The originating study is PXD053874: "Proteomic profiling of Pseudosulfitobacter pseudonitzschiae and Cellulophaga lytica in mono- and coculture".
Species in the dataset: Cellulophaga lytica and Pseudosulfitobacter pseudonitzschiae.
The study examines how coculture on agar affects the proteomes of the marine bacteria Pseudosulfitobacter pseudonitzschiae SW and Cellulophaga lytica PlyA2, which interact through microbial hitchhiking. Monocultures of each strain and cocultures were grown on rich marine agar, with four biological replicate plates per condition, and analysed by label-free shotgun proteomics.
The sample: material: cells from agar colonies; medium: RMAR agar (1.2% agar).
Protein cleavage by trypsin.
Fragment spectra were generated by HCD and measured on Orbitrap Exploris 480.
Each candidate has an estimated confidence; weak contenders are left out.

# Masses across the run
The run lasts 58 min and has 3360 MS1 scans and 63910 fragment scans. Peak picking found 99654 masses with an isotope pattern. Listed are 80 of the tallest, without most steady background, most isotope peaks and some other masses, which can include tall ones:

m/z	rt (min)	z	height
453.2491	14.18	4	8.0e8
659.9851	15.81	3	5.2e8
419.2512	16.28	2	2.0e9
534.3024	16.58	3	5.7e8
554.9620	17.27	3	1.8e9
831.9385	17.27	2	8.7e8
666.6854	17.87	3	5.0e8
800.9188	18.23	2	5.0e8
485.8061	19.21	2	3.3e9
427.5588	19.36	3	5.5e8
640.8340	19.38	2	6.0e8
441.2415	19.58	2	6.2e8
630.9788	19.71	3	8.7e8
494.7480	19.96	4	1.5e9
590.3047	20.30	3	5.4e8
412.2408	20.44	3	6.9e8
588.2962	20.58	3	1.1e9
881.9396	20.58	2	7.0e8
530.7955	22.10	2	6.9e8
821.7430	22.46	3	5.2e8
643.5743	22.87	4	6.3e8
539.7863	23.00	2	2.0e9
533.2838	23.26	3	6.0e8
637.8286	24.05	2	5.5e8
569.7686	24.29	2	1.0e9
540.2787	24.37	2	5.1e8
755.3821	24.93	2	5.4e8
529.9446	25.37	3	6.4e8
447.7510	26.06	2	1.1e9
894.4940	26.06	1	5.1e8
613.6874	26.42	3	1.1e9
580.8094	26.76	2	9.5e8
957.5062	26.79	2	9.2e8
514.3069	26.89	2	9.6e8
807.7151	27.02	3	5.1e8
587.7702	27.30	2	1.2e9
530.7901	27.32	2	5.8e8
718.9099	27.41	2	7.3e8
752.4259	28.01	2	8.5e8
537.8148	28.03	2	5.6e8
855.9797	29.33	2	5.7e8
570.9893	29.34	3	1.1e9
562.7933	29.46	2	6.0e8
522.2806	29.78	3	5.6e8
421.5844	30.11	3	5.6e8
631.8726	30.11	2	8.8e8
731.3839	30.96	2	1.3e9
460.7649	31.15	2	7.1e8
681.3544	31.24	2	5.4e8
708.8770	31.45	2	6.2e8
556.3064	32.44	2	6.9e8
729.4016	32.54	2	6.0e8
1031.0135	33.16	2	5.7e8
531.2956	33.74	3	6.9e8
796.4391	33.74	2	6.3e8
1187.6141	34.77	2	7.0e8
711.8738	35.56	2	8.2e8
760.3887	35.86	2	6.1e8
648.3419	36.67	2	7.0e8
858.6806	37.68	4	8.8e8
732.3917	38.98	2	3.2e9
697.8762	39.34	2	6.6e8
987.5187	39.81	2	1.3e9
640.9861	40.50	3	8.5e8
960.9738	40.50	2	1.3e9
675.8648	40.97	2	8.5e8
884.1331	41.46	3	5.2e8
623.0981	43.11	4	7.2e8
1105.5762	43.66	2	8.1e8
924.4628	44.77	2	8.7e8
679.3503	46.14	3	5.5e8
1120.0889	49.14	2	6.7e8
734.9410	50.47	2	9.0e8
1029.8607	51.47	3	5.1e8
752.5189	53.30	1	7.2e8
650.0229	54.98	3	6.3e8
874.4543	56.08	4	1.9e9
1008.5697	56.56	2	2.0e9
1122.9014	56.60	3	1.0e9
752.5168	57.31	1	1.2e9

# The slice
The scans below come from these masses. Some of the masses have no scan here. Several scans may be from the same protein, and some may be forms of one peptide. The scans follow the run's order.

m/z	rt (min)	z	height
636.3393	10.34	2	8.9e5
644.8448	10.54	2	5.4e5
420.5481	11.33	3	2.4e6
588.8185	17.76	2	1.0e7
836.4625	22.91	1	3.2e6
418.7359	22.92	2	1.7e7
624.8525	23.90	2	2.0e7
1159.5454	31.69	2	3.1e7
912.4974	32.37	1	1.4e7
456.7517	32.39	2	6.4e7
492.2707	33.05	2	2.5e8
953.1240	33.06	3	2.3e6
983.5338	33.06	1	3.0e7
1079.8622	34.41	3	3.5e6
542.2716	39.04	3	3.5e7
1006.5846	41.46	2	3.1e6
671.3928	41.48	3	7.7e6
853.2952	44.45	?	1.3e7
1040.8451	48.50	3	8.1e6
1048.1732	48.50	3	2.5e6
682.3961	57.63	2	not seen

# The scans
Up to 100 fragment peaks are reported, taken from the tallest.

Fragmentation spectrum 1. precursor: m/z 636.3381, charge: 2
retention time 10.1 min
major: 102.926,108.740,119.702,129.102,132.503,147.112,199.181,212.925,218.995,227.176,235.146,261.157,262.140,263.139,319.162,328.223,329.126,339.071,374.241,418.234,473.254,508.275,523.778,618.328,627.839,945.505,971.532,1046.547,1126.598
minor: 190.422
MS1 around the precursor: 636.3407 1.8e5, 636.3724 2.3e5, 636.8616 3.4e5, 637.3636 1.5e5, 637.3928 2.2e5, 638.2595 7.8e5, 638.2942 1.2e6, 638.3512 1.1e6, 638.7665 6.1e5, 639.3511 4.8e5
Annotated peaks: nothing assigned
Call: none found

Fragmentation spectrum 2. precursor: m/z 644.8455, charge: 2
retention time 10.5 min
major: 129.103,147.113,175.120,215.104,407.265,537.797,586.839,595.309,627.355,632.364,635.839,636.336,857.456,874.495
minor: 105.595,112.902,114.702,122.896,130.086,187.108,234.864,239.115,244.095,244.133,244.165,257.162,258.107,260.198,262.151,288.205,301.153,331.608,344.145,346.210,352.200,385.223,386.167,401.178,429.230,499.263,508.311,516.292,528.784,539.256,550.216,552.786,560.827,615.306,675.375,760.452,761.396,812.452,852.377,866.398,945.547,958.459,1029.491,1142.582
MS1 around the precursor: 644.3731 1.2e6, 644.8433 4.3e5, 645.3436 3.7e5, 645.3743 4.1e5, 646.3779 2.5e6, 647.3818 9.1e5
Annotated peaks: nothing assigned
Call: none found

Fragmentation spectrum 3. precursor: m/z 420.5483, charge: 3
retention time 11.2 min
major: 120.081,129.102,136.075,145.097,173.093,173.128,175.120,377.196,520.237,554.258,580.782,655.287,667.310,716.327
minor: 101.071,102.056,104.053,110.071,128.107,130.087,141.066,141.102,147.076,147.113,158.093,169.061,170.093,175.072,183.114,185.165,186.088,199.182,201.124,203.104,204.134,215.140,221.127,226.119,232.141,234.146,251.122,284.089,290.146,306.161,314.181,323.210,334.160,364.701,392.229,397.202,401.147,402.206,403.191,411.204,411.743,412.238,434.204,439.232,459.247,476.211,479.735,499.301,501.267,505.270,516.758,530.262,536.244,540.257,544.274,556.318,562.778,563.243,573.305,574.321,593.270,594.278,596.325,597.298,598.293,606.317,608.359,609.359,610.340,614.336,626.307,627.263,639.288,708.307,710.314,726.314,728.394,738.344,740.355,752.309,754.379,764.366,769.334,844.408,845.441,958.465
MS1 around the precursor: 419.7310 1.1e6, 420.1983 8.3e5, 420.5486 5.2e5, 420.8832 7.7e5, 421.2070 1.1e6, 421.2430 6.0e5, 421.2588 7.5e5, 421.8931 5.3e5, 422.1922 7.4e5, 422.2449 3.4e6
Annotated peaks: nothing assigned
Call: no peptide assigned

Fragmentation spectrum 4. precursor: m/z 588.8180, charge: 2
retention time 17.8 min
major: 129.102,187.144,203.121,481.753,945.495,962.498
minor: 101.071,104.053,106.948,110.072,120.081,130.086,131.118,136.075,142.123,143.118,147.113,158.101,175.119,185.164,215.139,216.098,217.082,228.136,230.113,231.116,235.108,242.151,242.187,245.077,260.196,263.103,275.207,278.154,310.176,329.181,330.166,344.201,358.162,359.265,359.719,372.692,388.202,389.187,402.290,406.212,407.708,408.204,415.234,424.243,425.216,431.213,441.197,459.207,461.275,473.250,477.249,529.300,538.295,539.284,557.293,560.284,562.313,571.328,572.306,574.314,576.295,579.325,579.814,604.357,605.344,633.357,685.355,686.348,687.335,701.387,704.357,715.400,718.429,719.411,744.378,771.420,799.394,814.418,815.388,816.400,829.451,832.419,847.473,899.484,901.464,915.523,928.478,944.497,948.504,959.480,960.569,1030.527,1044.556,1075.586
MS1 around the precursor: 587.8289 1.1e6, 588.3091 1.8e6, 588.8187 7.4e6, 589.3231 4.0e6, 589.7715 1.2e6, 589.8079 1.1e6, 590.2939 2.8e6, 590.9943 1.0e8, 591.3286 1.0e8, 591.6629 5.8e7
Annotated peaks: immonium Q at 101.071; immonium M at 104.053; y1-H2O at 129.102; y1-NH3 at 130.086; y1 at 147.113; a2 at 187.144; b2 at 215.139; int DE-CO at 217.082; int LK at 242.187; int DE at 245.077; y2 at 278.154; b3 at 330.166; int IDE at 358.162; y6^2 at 359.719; y3-H2O at 388.202; y3-NH3 at 389.187; y3 at 406.212; y7-H2O^2 at 415.234; y7^2 at 424.243; a4 at 431.213; b4-H2O at 441.197; b4 at 459.207; y4 at 477.249; y8^2 at 481.753; y9^2 at 538.295; precursor-H2O^2 at 579.814; y5 at 605.344; y6 at 718.429; b7 at 771.420; y7 at 847.473; b8 at 899.484; y8 at 962.498; b9 at 1030.527; y9 at 1075.586
Call: TIDELKAQMK (confidence 0.99)
Protein: Surface lipoprotein of Spirochaetales order domain-containing protein (Celly_1996, F0RDQ7)
Probably mixed in: MVLQQDSNIK/2 at m/z 588.31, with b2 at 231.116; y2 at 260.196; b3 at 344.201; y4 at 461.275; y5 at 576.295; y6 at 704.357; y7 at 832.419; y8 at 945.495

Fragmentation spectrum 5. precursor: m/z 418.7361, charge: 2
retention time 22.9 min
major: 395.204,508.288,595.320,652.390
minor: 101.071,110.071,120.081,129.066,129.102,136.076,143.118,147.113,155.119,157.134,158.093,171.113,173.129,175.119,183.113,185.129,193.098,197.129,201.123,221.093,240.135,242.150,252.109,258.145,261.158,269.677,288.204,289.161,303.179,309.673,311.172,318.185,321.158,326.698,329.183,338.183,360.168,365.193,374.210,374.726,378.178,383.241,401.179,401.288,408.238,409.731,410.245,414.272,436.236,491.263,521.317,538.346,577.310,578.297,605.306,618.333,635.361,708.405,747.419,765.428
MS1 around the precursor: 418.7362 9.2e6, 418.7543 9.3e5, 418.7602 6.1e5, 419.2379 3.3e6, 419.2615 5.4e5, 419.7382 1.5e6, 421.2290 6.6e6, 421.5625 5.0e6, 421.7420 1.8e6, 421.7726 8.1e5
Annotated peaks: a2 at 101.071; b2 at 129.066; immonium Y at 136.076; int GL-CO at 143.118; y1-NH3 at 158.093; int GL at 171.113; int LS-CO at 173.129; y1 at 175.119; int LS-H2O at 183.113; int GY-CO at 193.098; int LS at 201.123; int GY at 221.093; int GLS-H2O at 240.135; b3 at 242.150; int GLS at 258.145; y5-H2O^2 at 289.161; b4-H2O at 311.172; y2-NH3 at 321.158; b4 at 329.183; y2 at 338.183; y7-H2O^2 at 374.210; y3-NH3 at 378.178; y3 at 395.204; precursor-H2O^2 at 409.731; y4-NH3 at 491.263; y4 at 508.288; y5-H2O at 577.310; y5-NH3 at 578.297; y5 at 595.320; y6 at 708.405; y7-H2O at 747.419; y7 at 765.428
Call: AGLSIGYR (confidence 0.99)
Protein: DUF3575 domain-containing protein (Celly_0556, F0RAJ8)

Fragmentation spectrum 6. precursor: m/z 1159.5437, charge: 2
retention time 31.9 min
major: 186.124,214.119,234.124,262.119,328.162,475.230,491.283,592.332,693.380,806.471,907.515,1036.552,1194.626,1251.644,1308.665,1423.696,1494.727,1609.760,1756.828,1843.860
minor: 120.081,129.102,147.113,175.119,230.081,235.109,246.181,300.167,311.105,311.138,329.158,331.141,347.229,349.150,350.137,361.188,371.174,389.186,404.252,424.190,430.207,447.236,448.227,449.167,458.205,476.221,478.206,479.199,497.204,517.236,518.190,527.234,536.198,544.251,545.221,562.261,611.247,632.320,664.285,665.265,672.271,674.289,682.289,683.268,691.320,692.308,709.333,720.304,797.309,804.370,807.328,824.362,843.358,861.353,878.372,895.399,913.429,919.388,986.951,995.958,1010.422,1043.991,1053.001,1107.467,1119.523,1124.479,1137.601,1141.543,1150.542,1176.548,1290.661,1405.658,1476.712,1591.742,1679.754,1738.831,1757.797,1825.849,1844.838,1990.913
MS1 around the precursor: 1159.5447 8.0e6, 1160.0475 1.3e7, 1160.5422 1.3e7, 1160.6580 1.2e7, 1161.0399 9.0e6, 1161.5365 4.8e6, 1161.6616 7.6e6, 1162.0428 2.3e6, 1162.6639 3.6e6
Annotated peaks: immonium F at 120.081; y1-H2O at 129.102; y1 at 147.113; a2 at 186.124; b2 at 214.119; int NF-CO at 234.124; int FS at 235.109; y2 at 246.181; int NF at 262.119; a3 at 300.167; b3-NH3 at 311.138; b3 at 328.162; int NFS-H2O at 331.141; y3 at 347.229; int NFS at 349.150; int SFD at 350.137; int VNF at 361.188; y4 at 404.252; a4 at 447.236; int FDAD at 449.167; b4-NH3 at 458.205; b4 at 475.230; y5 at 491.283; int FSFD at 497.204; b5-H2O at 544.251; b5 at 562.261; y6 at 592.332; b6-H2O at 691.320; b6-NH3 at 692.308; y7 at 693.380; b6 at 709.333; y8 at 806.471; b7-NH3 at 807.328; b7 at 824.362; b8-NH3 at 878.372; b8 at 895.399; y9 at 907.515; y19-H2O^2 at 913.429; y20-H2O^2 at 986.951; y20^2 at 995.958; b9 at 1010.422; y10 at 1036.552; y21-H2O^2 at 1043.991; y21^2 at 1053.001; b11 at 1124.479; y11 at 1137.601; precursor-H2O^2 at 1150.542; y12 at 1194.626; y13 at 1251.644; y14-H2O at 1290.661; y14 at 1308.665; y15 at 1423.696; y16-H2O at 1476.712; y16 at 1494.727; y17-H2O at 1591.742; y17 at 1609.760; y18-H2O at 1738.831; y18 at 1756.828; y19-H2O at 1825.849; y19 at 1843.860; y20 at 1990.913
Call: NVNFSFDADGGGTETLTTSGTVK (confidence 0.99)
Protein: DUF3575 domain-containing protein (Celly_0556, F0RAJ8)

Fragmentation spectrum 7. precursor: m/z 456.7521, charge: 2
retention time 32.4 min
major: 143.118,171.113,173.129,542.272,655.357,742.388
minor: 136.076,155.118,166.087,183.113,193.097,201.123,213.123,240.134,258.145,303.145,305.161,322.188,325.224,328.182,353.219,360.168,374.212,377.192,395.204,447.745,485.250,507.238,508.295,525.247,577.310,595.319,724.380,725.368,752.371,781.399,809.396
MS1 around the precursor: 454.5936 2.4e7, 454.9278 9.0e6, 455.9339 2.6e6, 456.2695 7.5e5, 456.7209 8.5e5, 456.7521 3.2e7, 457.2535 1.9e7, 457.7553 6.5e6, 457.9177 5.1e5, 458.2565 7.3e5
Annotated peaks: immonium Y at 136.076; a2 at 143.118; y1 at 166.087; b2 at 171.113; int LS-CO at 173.129; int LS-H2O at 183.113; int LS at 201.123; b3-H2O at 240.134; b3 at 258.145; y2-NH3 at 305.161; y2 at 322.188; y5^2 at 328.182; b4-H2O at 353.219; b7^2 at 374.212; int GYR at 377.192; precursor-H2O^2 at 447.745; y3 at 485.250; y4-NH3 at 525.247; y4 at 542.272; y5 at 655.357; y6-H2O at 724.380; y6-NH3 at 725.368; y6 at 742.388
Call: GLSIGYRF (confidence 0.99)
Protein: DUF3575 domain-containing protein (Celly_0556, F0RAJ8)

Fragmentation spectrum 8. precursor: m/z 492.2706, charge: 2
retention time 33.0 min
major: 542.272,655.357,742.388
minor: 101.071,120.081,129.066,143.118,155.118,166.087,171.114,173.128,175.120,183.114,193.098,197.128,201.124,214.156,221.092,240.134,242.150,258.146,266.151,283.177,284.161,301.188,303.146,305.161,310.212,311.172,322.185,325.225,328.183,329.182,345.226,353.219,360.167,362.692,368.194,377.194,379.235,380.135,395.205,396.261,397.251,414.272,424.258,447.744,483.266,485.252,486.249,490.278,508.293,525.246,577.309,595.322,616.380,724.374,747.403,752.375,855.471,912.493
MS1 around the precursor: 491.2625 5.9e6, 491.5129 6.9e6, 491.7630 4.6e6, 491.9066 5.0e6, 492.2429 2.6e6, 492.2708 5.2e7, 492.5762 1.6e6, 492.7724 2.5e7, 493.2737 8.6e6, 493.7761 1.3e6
Relative to scan 7, this peptide measures about 71.04 Da heavier. The peaks in common include that scan's y1, y2, y3, y4, y5, y5^2 and y6. Moved by the same mass: that scan's b2 to 242.150 (b3 here), b3 to 329.182 (b4 here).
Annotated peaks: a2 at 101.071; immonium F at 120.081; b2 at 129.066; int GL-CO at 143.118; y1 at 166.087; int GL at 171.114; int LS-CO at 173.128; int LS-H2O at 183.114; int GY-CO at 193.098; int LS at 201.124; a3 at 214.156; int GY at 221.092; int GLS-H2O at 240.134; b3 at 242.150; int GLS at 258.146; a4 at 301.188; y2-NH3 at 305.161; b4-H2O at 311.172; y2 at 322.185; y5^2 at 328.183; b4 at 329.182; y6-H2O^2 at 362.692; int GYR at 377.194; b5-H2O at 424.258; y8-H2O^2 at 447.744; precursor-H2O^2 at 483.266; y3 at 485.252; int IGYR at 490.278; y4-NH3 at 525.246; y4 at 542.272; y5 at 655.357; y6-H2O at 724.374; y6 at 742.388; y7 at 855.471; y8 at 912.493
Call: AGLSIGYRF (confidence 0.99)
Protein: DUF3575 domain-containing protein (Celly_0556, F0RAJ8)

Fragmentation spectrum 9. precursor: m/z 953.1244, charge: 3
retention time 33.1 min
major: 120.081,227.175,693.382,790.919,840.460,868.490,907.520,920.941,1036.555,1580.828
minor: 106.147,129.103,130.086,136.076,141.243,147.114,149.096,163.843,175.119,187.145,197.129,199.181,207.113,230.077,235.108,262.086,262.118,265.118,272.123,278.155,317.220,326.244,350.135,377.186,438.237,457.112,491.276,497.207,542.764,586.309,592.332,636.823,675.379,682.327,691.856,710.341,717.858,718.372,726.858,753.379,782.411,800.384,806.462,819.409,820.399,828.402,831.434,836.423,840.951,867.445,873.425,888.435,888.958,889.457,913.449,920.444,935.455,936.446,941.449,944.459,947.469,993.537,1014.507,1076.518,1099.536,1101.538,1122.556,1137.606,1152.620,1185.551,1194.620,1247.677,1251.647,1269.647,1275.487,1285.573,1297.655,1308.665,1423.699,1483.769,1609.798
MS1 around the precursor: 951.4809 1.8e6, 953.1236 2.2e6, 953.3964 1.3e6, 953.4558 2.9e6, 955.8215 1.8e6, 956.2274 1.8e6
Relative to scan 6, the neutral mass is about 539.28 Da heavier. Recurring here: that scan's y8, y9, y10, y11, y12, y13, y14 and y15. Moved by the same mass: scan 6's b3 to 867.445 (b7 here), b4 to 1014.507 (b8 here), b5 to 1101.538 (b9 here).
Annotated peaks: immonium F at 120.081; y1-H2O at 129.103; y1-NH3 at 130.086; immonium Y at 136.076; y1 at 147.114; int DGG at 230.077; b2 at 265.118; int SFD at 350.135; y5 at 491.276; int FSFD at 497.207; b9-NH3^2 at 542.764; y6 at 592.332; y7-H2O at 675.379; b11^2 at 682.327; y7 at 693.382; y8 at 806.462; b7 at 867.445; y9 at 907.520; b8 at 1014.507; y10 at 1036.555; b9 at 1101.538; y11 at 1137.606; y12 at 1194.620; y13 at 1251.647; y14 at 1308.665; y15 at 1423.699
Call: YTFKNVNFSFDADGGGTETLTTSGTVK (confidence 0.99)
Protein: DUF3575 domain-containing protein (Celly_0556, F0RAJ8)

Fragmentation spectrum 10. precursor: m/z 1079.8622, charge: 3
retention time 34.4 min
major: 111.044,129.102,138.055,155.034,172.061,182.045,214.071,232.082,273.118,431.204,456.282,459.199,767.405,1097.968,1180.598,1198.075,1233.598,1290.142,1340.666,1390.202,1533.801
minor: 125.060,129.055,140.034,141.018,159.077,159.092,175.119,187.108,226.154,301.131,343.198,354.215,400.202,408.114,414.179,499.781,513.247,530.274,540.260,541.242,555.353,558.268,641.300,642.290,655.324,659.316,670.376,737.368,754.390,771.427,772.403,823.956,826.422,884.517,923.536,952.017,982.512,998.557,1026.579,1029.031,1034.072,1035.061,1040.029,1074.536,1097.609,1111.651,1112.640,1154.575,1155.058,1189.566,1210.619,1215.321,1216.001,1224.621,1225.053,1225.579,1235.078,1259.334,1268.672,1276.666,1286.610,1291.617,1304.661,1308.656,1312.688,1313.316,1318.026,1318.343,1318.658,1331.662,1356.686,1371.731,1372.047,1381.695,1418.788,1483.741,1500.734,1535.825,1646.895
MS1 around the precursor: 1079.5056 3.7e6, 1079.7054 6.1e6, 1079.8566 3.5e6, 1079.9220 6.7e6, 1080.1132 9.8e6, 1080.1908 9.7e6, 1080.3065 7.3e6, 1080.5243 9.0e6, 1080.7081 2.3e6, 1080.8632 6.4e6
Annotated peaks: b2 at 159.077; immonium W at 159.092; y1 at 175.119; int PK at 226.154; b3 at 273.118; int NW at 301.131; int PKQ at 354.215; int NWV at 400.202; a4 at 431.204; b4 at 459.199; a5 at 530.274; b5-H2O at 540.260; b5-NH3 at 541.242; b5 at 558.268; b6-H2O at 641.300; b6-NH3 at 642.290; b6 at 659.316; b7-H2O at 754.390; y14^2 at 767.405; b7 at 772.403; y15^2 at 823.956; b8-NH3 at 826.422; y18^2 at 982.512; y19^2 at 1040.029; y21^2 at 1154.575; y11 at 1180.598; y22-NH3^2 at 1189.566; y22^2 at 1198.075; y23^2 at 1233.598; y24^2 at 1290.142; y12-NH3 at 1291.617; y12 at 1308.656; y25-H2O^2 at 1331.662; y25^2 at 1340.666; y26-NH3^2 at 1381.695; y26^2 at 1390.202; y14 at 1533.801; y15 at 1646.895
Call: SANWVTLASNDDTSELPKQPSGSSYNSLLR (confidence 0.99)
Protein: Surface lipoprotein of Spirochaetales order domain-containing protein (Celly_1996, F0RDQ7)

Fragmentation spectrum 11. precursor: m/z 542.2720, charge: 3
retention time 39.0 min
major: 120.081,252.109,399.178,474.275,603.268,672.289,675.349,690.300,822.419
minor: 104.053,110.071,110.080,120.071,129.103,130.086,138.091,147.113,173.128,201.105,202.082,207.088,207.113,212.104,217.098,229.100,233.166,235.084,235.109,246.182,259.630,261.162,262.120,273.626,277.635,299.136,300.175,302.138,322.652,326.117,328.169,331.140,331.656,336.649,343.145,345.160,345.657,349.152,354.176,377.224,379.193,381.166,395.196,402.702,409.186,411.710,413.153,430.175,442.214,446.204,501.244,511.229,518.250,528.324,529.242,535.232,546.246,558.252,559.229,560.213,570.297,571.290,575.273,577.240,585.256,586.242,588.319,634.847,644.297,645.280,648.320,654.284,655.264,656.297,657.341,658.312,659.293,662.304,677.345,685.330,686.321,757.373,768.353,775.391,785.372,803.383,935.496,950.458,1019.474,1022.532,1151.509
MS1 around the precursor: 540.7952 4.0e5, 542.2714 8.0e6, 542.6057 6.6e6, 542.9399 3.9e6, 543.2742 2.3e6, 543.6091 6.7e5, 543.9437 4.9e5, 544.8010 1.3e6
Annotated peaks: nothing assigned
Call: none found

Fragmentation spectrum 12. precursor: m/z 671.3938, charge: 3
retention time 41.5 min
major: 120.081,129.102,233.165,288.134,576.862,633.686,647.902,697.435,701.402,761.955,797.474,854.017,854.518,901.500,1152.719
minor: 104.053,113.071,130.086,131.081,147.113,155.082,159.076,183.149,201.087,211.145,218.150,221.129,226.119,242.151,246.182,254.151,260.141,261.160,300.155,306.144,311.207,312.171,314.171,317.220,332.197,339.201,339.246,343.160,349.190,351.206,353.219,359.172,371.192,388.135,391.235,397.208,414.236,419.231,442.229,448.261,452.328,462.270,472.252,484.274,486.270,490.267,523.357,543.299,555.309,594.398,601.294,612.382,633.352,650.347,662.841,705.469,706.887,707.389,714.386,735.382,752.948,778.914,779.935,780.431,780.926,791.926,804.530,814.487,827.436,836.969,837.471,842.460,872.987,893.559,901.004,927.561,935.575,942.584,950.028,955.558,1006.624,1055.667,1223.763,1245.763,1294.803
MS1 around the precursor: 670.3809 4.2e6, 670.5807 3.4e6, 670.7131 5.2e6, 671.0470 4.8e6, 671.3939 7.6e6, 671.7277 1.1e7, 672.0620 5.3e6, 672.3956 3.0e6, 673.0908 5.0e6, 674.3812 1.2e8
Annotated peaks: immonium M at 104.053; immonium F at 120.081; y1-H2O at 129.102; y1-NH3 at 130.086; a2 at 131.081; y1 at 147.113; int PG at 155.082; b2 at 159.076; int PI-CO at 183.149; int AE at 201.087; int PI at 211.145; y2 at 218.150; int FL-CO at 233.165; int VAA at 242.151; int PGV at 254.151; int FL at 261.160; b3-H2O at 288.134; int AEV at 300.155; b3 at 306.144; int LAE at 314.171; int FLA at 332.197; int VAAP at 339.201; y3 at 349.190; y7^2 at 351.206; int AAPI at 353.219; int AEVA at 371.192; a4 at 391.235; b4 at 419.231; y4 at 448.261; a5 at 462.270; b5-H2O at 472.252; b5 at 490.267; y11^2 at 576.862; b6-H2O at 601.294; y12^2 at 612.382; y13^2 at 647.902; y14^2 at 697.435; y7 at 701.402; y15-H2O^2 at 752.948; y15^2 at 761.955; y16^2 at 797.474; y8 at 814.487; y17^2 at 854.017; y17^2 13C at 854.518; y18^2 at 927.561; y9 at 942.584; y10 at 1055.667; y11 at 1152.719; y12 at 1223.763; y13 at 1294.803
Call: GTFLAEVAAPIKIPGVVMAK (confidence 0.99)
Protein: Surface lipoprotein of Spirochaetales order domain-containing protein (Celly_1996, F0RDQ7)

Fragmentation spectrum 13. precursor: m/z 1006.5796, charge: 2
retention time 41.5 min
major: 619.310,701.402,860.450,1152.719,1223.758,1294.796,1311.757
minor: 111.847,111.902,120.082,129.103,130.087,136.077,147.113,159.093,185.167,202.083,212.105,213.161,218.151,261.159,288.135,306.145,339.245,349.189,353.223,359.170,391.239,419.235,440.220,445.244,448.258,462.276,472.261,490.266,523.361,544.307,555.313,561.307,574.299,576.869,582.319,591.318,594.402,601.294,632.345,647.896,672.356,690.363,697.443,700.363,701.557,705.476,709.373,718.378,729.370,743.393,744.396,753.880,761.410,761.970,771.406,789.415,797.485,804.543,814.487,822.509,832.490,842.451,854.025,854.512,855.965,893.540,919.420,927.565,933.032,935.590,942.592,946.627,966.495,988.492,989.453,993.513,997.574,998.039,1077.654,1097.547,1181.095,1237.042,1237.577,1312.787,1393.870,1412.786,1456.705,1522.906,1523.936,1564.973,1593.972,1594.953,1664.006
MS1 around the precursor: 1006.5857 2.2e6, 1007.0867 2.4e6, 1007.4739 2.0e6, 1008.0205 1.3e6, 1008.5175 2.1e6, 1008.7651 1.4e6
The same neutral mass as scan 12, at another charge and at about the same time. Shared peaks include that scan's y12, y13, y13^2, y14^2, y15^2, y16^2, y17^2 and y18^2.
Annotated peaks: immonium F at 120.082; y1-H2O at 129.103; y1-NH3 at 130.087; y1 at 147.113; y2 at 218.151; int FL at 261.159; b3-H2O at 288.135; b3 at 306.145; y3 at 349.189; b4 at 419.235; y4 at 448.258; b5-H2O at 472.261; b5 at 490.266; y11^2 at 576.869; a6 at 591.318; b6-H2O at 601.294; b6 at 619.310; y13^2 at 647.896; y14^2 at 697.443; b7-H2O at 700.363; y7 at 701.402; b7 at 718.378; y15^2 at 761.970; b8-H2O at 771.406; b8 at 789.415; y16^2 at 797.485; y8 at 814.487; b17^2 at 832.490; b9-H2O at 842.451; y17^2 at 854.025; b9 at 860.450; y18^2 at 927.565; y9 at 942.592; precursor-H2O^2 at 997.574; y11 at 1152.719; y12 at 1223.758; y13 at 1294.796; b13 at 1311.757; y14 at 1393.870; y15 at 1522.906; b17 at 1664.006
Call: GTFLAEVAAPIKIPGVVMAK (confidence 0.90)
Protein: Surface lipoprotein of Spirochaetales order domain-containing protein (Celly_1996, F0RDQ7)

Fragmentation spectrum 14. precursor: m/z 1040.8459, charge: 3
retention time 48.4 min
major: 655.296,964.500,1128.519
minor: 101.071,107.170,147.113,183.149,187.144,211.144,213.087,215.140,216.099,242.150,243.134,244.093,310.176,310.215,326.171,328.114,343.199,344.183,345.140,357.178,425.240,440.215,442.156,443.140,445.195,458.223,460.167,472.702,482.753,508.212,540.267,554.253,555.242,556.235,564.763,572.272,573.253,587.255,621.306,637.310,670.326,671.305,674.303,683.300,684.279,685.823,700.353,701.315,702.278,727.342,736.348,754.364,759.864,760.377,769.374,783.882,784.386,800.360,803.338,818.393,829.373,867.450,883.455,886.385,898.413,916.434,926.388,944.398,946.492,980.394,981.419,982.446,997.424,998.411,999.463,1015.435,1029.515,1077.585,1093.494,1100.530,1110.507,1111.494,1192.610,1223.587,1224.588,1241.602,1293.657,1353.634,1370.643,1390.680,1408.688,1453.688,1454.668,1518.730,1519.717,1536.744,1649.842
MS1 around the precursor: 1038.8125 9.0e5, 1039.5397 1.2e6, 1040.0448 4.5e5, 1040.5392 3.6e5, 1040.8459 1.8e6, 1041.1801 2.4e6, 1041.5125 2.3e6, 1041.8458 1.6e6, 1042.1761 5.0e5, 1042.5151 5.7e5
Annotated peaks: immonium Q at 101.071; y1 at 147.113; int IP-CO at 183.149; int IP at 211.144; a2 at 215.140; int SQ at 216.099; int LQ at 242.150; b2 at 243.134; int NE at 244.093; y2 at 310.176; int PLV at 310.215; int DIP at 326.171; int TLQ at 343.199; int LET at 344.183; int QDT at 345.140; int LQD at 357.178; int PLVD at 425.240; b4-H2O at 440.215; int DTDI at 445.195; b4 at 458.223; int QDTD at 460.167; y8^2 at 482.753; y4 at 540.267; b5-H2O at 554.253; b5-NH3 at 555.242; b5 at 572.272; y5 at 655.296; b6-H2O at 683.300; b6-NH3 at 684.279; b6 at 701.315; y6-H2O at 736.348; y6 at 754.364; y13-H2O^2 at 759.864; b7 at 829.373; y7 at 867.450; b8-H2O at 926.388; b8 at 944.398; y8-H2O at 946.492; y8 at 964.500; b9-H2O at 997.424; b9-NH3 at 998.411; b9 at 1015.435; y9 at 1077.585; a10 at 1100.530; b10-H2O at 1110.507; b10-NH3 at 1111.494; b10 at 1128.519; y10 at 1192.610; b11-H2O at 1223.587; b11-NH3 at 1224.588; b11 at 1241.602; y11 at 1293.657; b12-NH3 at 1353.634; b12 at 1370.643; y12-H2O at 1390.680; y12 at 1408.688; b13-H2O at 1453.688; b13-NH3 at 1454.668; y13-H2O at 1518.730; y13-NH3 at 1519.717; y13 at 1536.744; y14 at 1649.842
Call: ELSQNEQDALLETLQDTDIPLVDTEYK (confidence 0.99)
Protein: DUF3575 domain-containing protein (Celly_0556, F0RAJ8)

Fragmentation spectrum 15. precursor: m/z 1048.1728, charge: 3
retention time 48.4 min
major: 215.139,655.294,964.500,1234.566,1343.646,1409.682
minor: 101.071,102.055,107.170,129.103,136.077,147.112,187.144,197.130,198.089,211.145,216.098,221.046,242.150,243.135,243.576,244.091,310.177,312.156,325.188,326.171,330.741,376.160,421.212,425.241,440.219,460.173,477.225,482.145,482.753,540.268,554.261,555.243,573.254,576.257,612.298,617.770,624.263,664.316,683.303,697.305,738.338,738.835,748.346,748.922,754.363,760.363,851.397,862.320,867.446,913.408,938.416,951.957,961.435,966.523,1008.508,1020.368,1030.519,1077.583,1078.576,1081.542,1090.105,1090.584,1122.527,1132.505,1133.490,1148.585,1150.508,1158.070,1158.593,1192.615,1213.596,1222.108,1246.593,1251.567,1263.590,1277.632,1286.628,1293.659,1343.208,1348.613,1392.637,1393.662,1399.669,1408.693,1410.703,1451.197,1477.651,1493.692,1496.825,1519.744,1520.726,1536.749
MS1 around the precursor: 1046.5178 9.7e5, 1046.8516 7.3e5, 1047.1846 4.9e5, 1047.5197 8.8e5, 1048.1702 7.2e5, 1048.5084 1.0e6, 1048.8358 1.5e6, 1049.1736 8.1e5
Against scan 14, this peptide measures about 21.98 Da heavier. Shared peaks include that scan's y7, y8, y8^2, y9, y10, y11, y12 and y13. Shifted by that mass: scan 14's b10 to 1150.508, b11 to 1263.590, b12 to 1392.637.
Annotated peaks: immonium Q at 101.071; a1 at 102.055; y1-H2O at 129.103; immonium Y at 136.077; y1 at 147.112; int SQ-H2O at 198.089; int IP at 211.145; a2 at 215.139; int SQ at 216.098; int LQ at 242.150; b2 at 243.135; int QD at 244.091; y2 at 310.177; b3-H2O at 312.156; int DIP at 326.171; y3-H2O at 421.212; int PLVD at 425.241; b4-H2O at 440.219; y8^2 at 482.753; y4 at 540.268; b5-H2O at 554.261; b5-NH3 at 555.243; y5 at 655.294; y6 at 754.363; y13-NH3^2 at 760.363; y7 at 867.446; y8 at 964.500; y9 at 1077.583; b10-H2O at 1132.505; b10-NH3 at 1133.490; b10 at 1150.508; y10 at 1192.615; b11 at 1263.590; y11 at 1293.659; b12 at 1392.637; y12 at 1408.693; b13 at 1493.692; y13 at 1536.749
Call: ELSQNEQDALLETLQDTDIPLVDTEYK, carrying a sodium ion in place of a proton (+21.982 Da) at an undetermined site (confidence 0.90)
Protein: DUF3575 domain-containing protein (Celly_0556, F0RAJ8)

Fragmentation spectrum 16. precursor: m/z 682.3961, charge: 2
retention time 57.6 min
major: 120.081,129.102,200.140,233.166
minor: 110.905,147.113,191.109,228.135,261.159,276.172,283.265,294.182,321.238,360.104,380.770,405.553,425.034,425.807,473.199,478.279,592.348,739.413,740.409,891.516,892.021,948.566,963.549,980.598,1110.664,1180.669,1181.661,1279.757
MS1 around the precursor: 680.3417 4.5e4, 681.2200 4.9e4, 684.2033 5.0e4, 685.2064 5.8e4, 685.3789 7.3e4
Annotated peaks: nothing assigned
Call: no confident match

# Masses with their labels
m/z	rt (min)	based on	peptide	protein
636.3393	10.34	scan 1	no label	-
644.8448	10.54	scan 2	no label	-
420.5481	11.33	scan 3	no label	-
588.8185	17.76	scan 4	TIDELKAQMK	Surface lipoprotein of Spirochaetales order domain-containing protein (F0RDQ7)
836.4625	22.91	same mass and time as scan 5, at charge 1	AGLSIGYR	DUF3575 domain-containing protein (F0RAJ8)
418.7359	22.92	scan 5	AGLSIGYR	DUF3575 domain-containing protein (F0RAJ8)
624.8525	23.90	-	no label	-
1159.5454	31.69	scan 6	NVNFSFDADGGGTETLTTSGTVK	DUF3575 domain-containing protein (F0RAJ8)
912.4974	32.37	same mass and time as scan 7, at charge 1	GLSIGYRF	DUF3575 domain-containing protein (F0RAJ8)
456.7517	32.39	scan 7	GLSIGYRF	DUF3575 domain-containing protein (F0RAJ8)
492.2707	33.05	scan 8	AGLSIGYRF	DUF3575 domain-containing protein (F0RAJ8)
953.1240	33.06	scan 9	YTFKNVNFSFDADGGGTETLTTSGTVK	DUF3575 domain-containing protein (F0RAJ8)
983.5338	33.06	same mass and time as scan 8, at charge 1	AGLSIGYRF	DUF3575 domain-containing protein (F0RAJ8)
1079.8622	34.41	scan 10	SANWVTLASNDDTSELPKQPSGSSYNSLLR	Surface lipoprotein of Spirochaetales order domain-containing protein (F0RDQ7)
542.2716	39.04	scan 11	no label	-
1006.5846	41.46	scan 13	GTFLAEVAAPIKIPGVVMAK	Surface lipoprotein of Spirochaetales order domain-containing protein (F0RDQ7)
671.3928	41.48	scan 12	GTFLAEVAAPIKIPGVVMAK	Surface lipoprotein of Spirochaetales order domain-containing protein (F0RDQ7)
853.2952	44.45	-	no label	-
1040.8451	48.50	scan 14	ELSQNEQDALLETLQDTDIPLVDTEYK	DUF3575 domain-containing protein (F0RAJ8)
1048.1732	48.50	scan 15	ELSQNEQDALLETLQDTDIPLVDTEYK plus a sodium ion in place of a proton (+21.982 Da), site not determined	DUF3575 domain-containing protein (F0RAJ8)
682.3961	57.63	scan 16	no label	-

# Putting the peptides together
- Scans 4, 10, 12 and 13: 3 peptides of Surface lipoprotein of Spirochaetales order domain-containing protein (Celly_1996, F0RDQ7). These scans cover residues 138-167 and 198-227 of its 227 residues.
- Scans 5, 6, 7, 8, 9, 14 and 15: 6 peptides of DUF3575 domain-containing protein (Celly_0556, F0RAJ8). These scans cover residues 141-167, 210-236 and 255-263 of its 263 residues.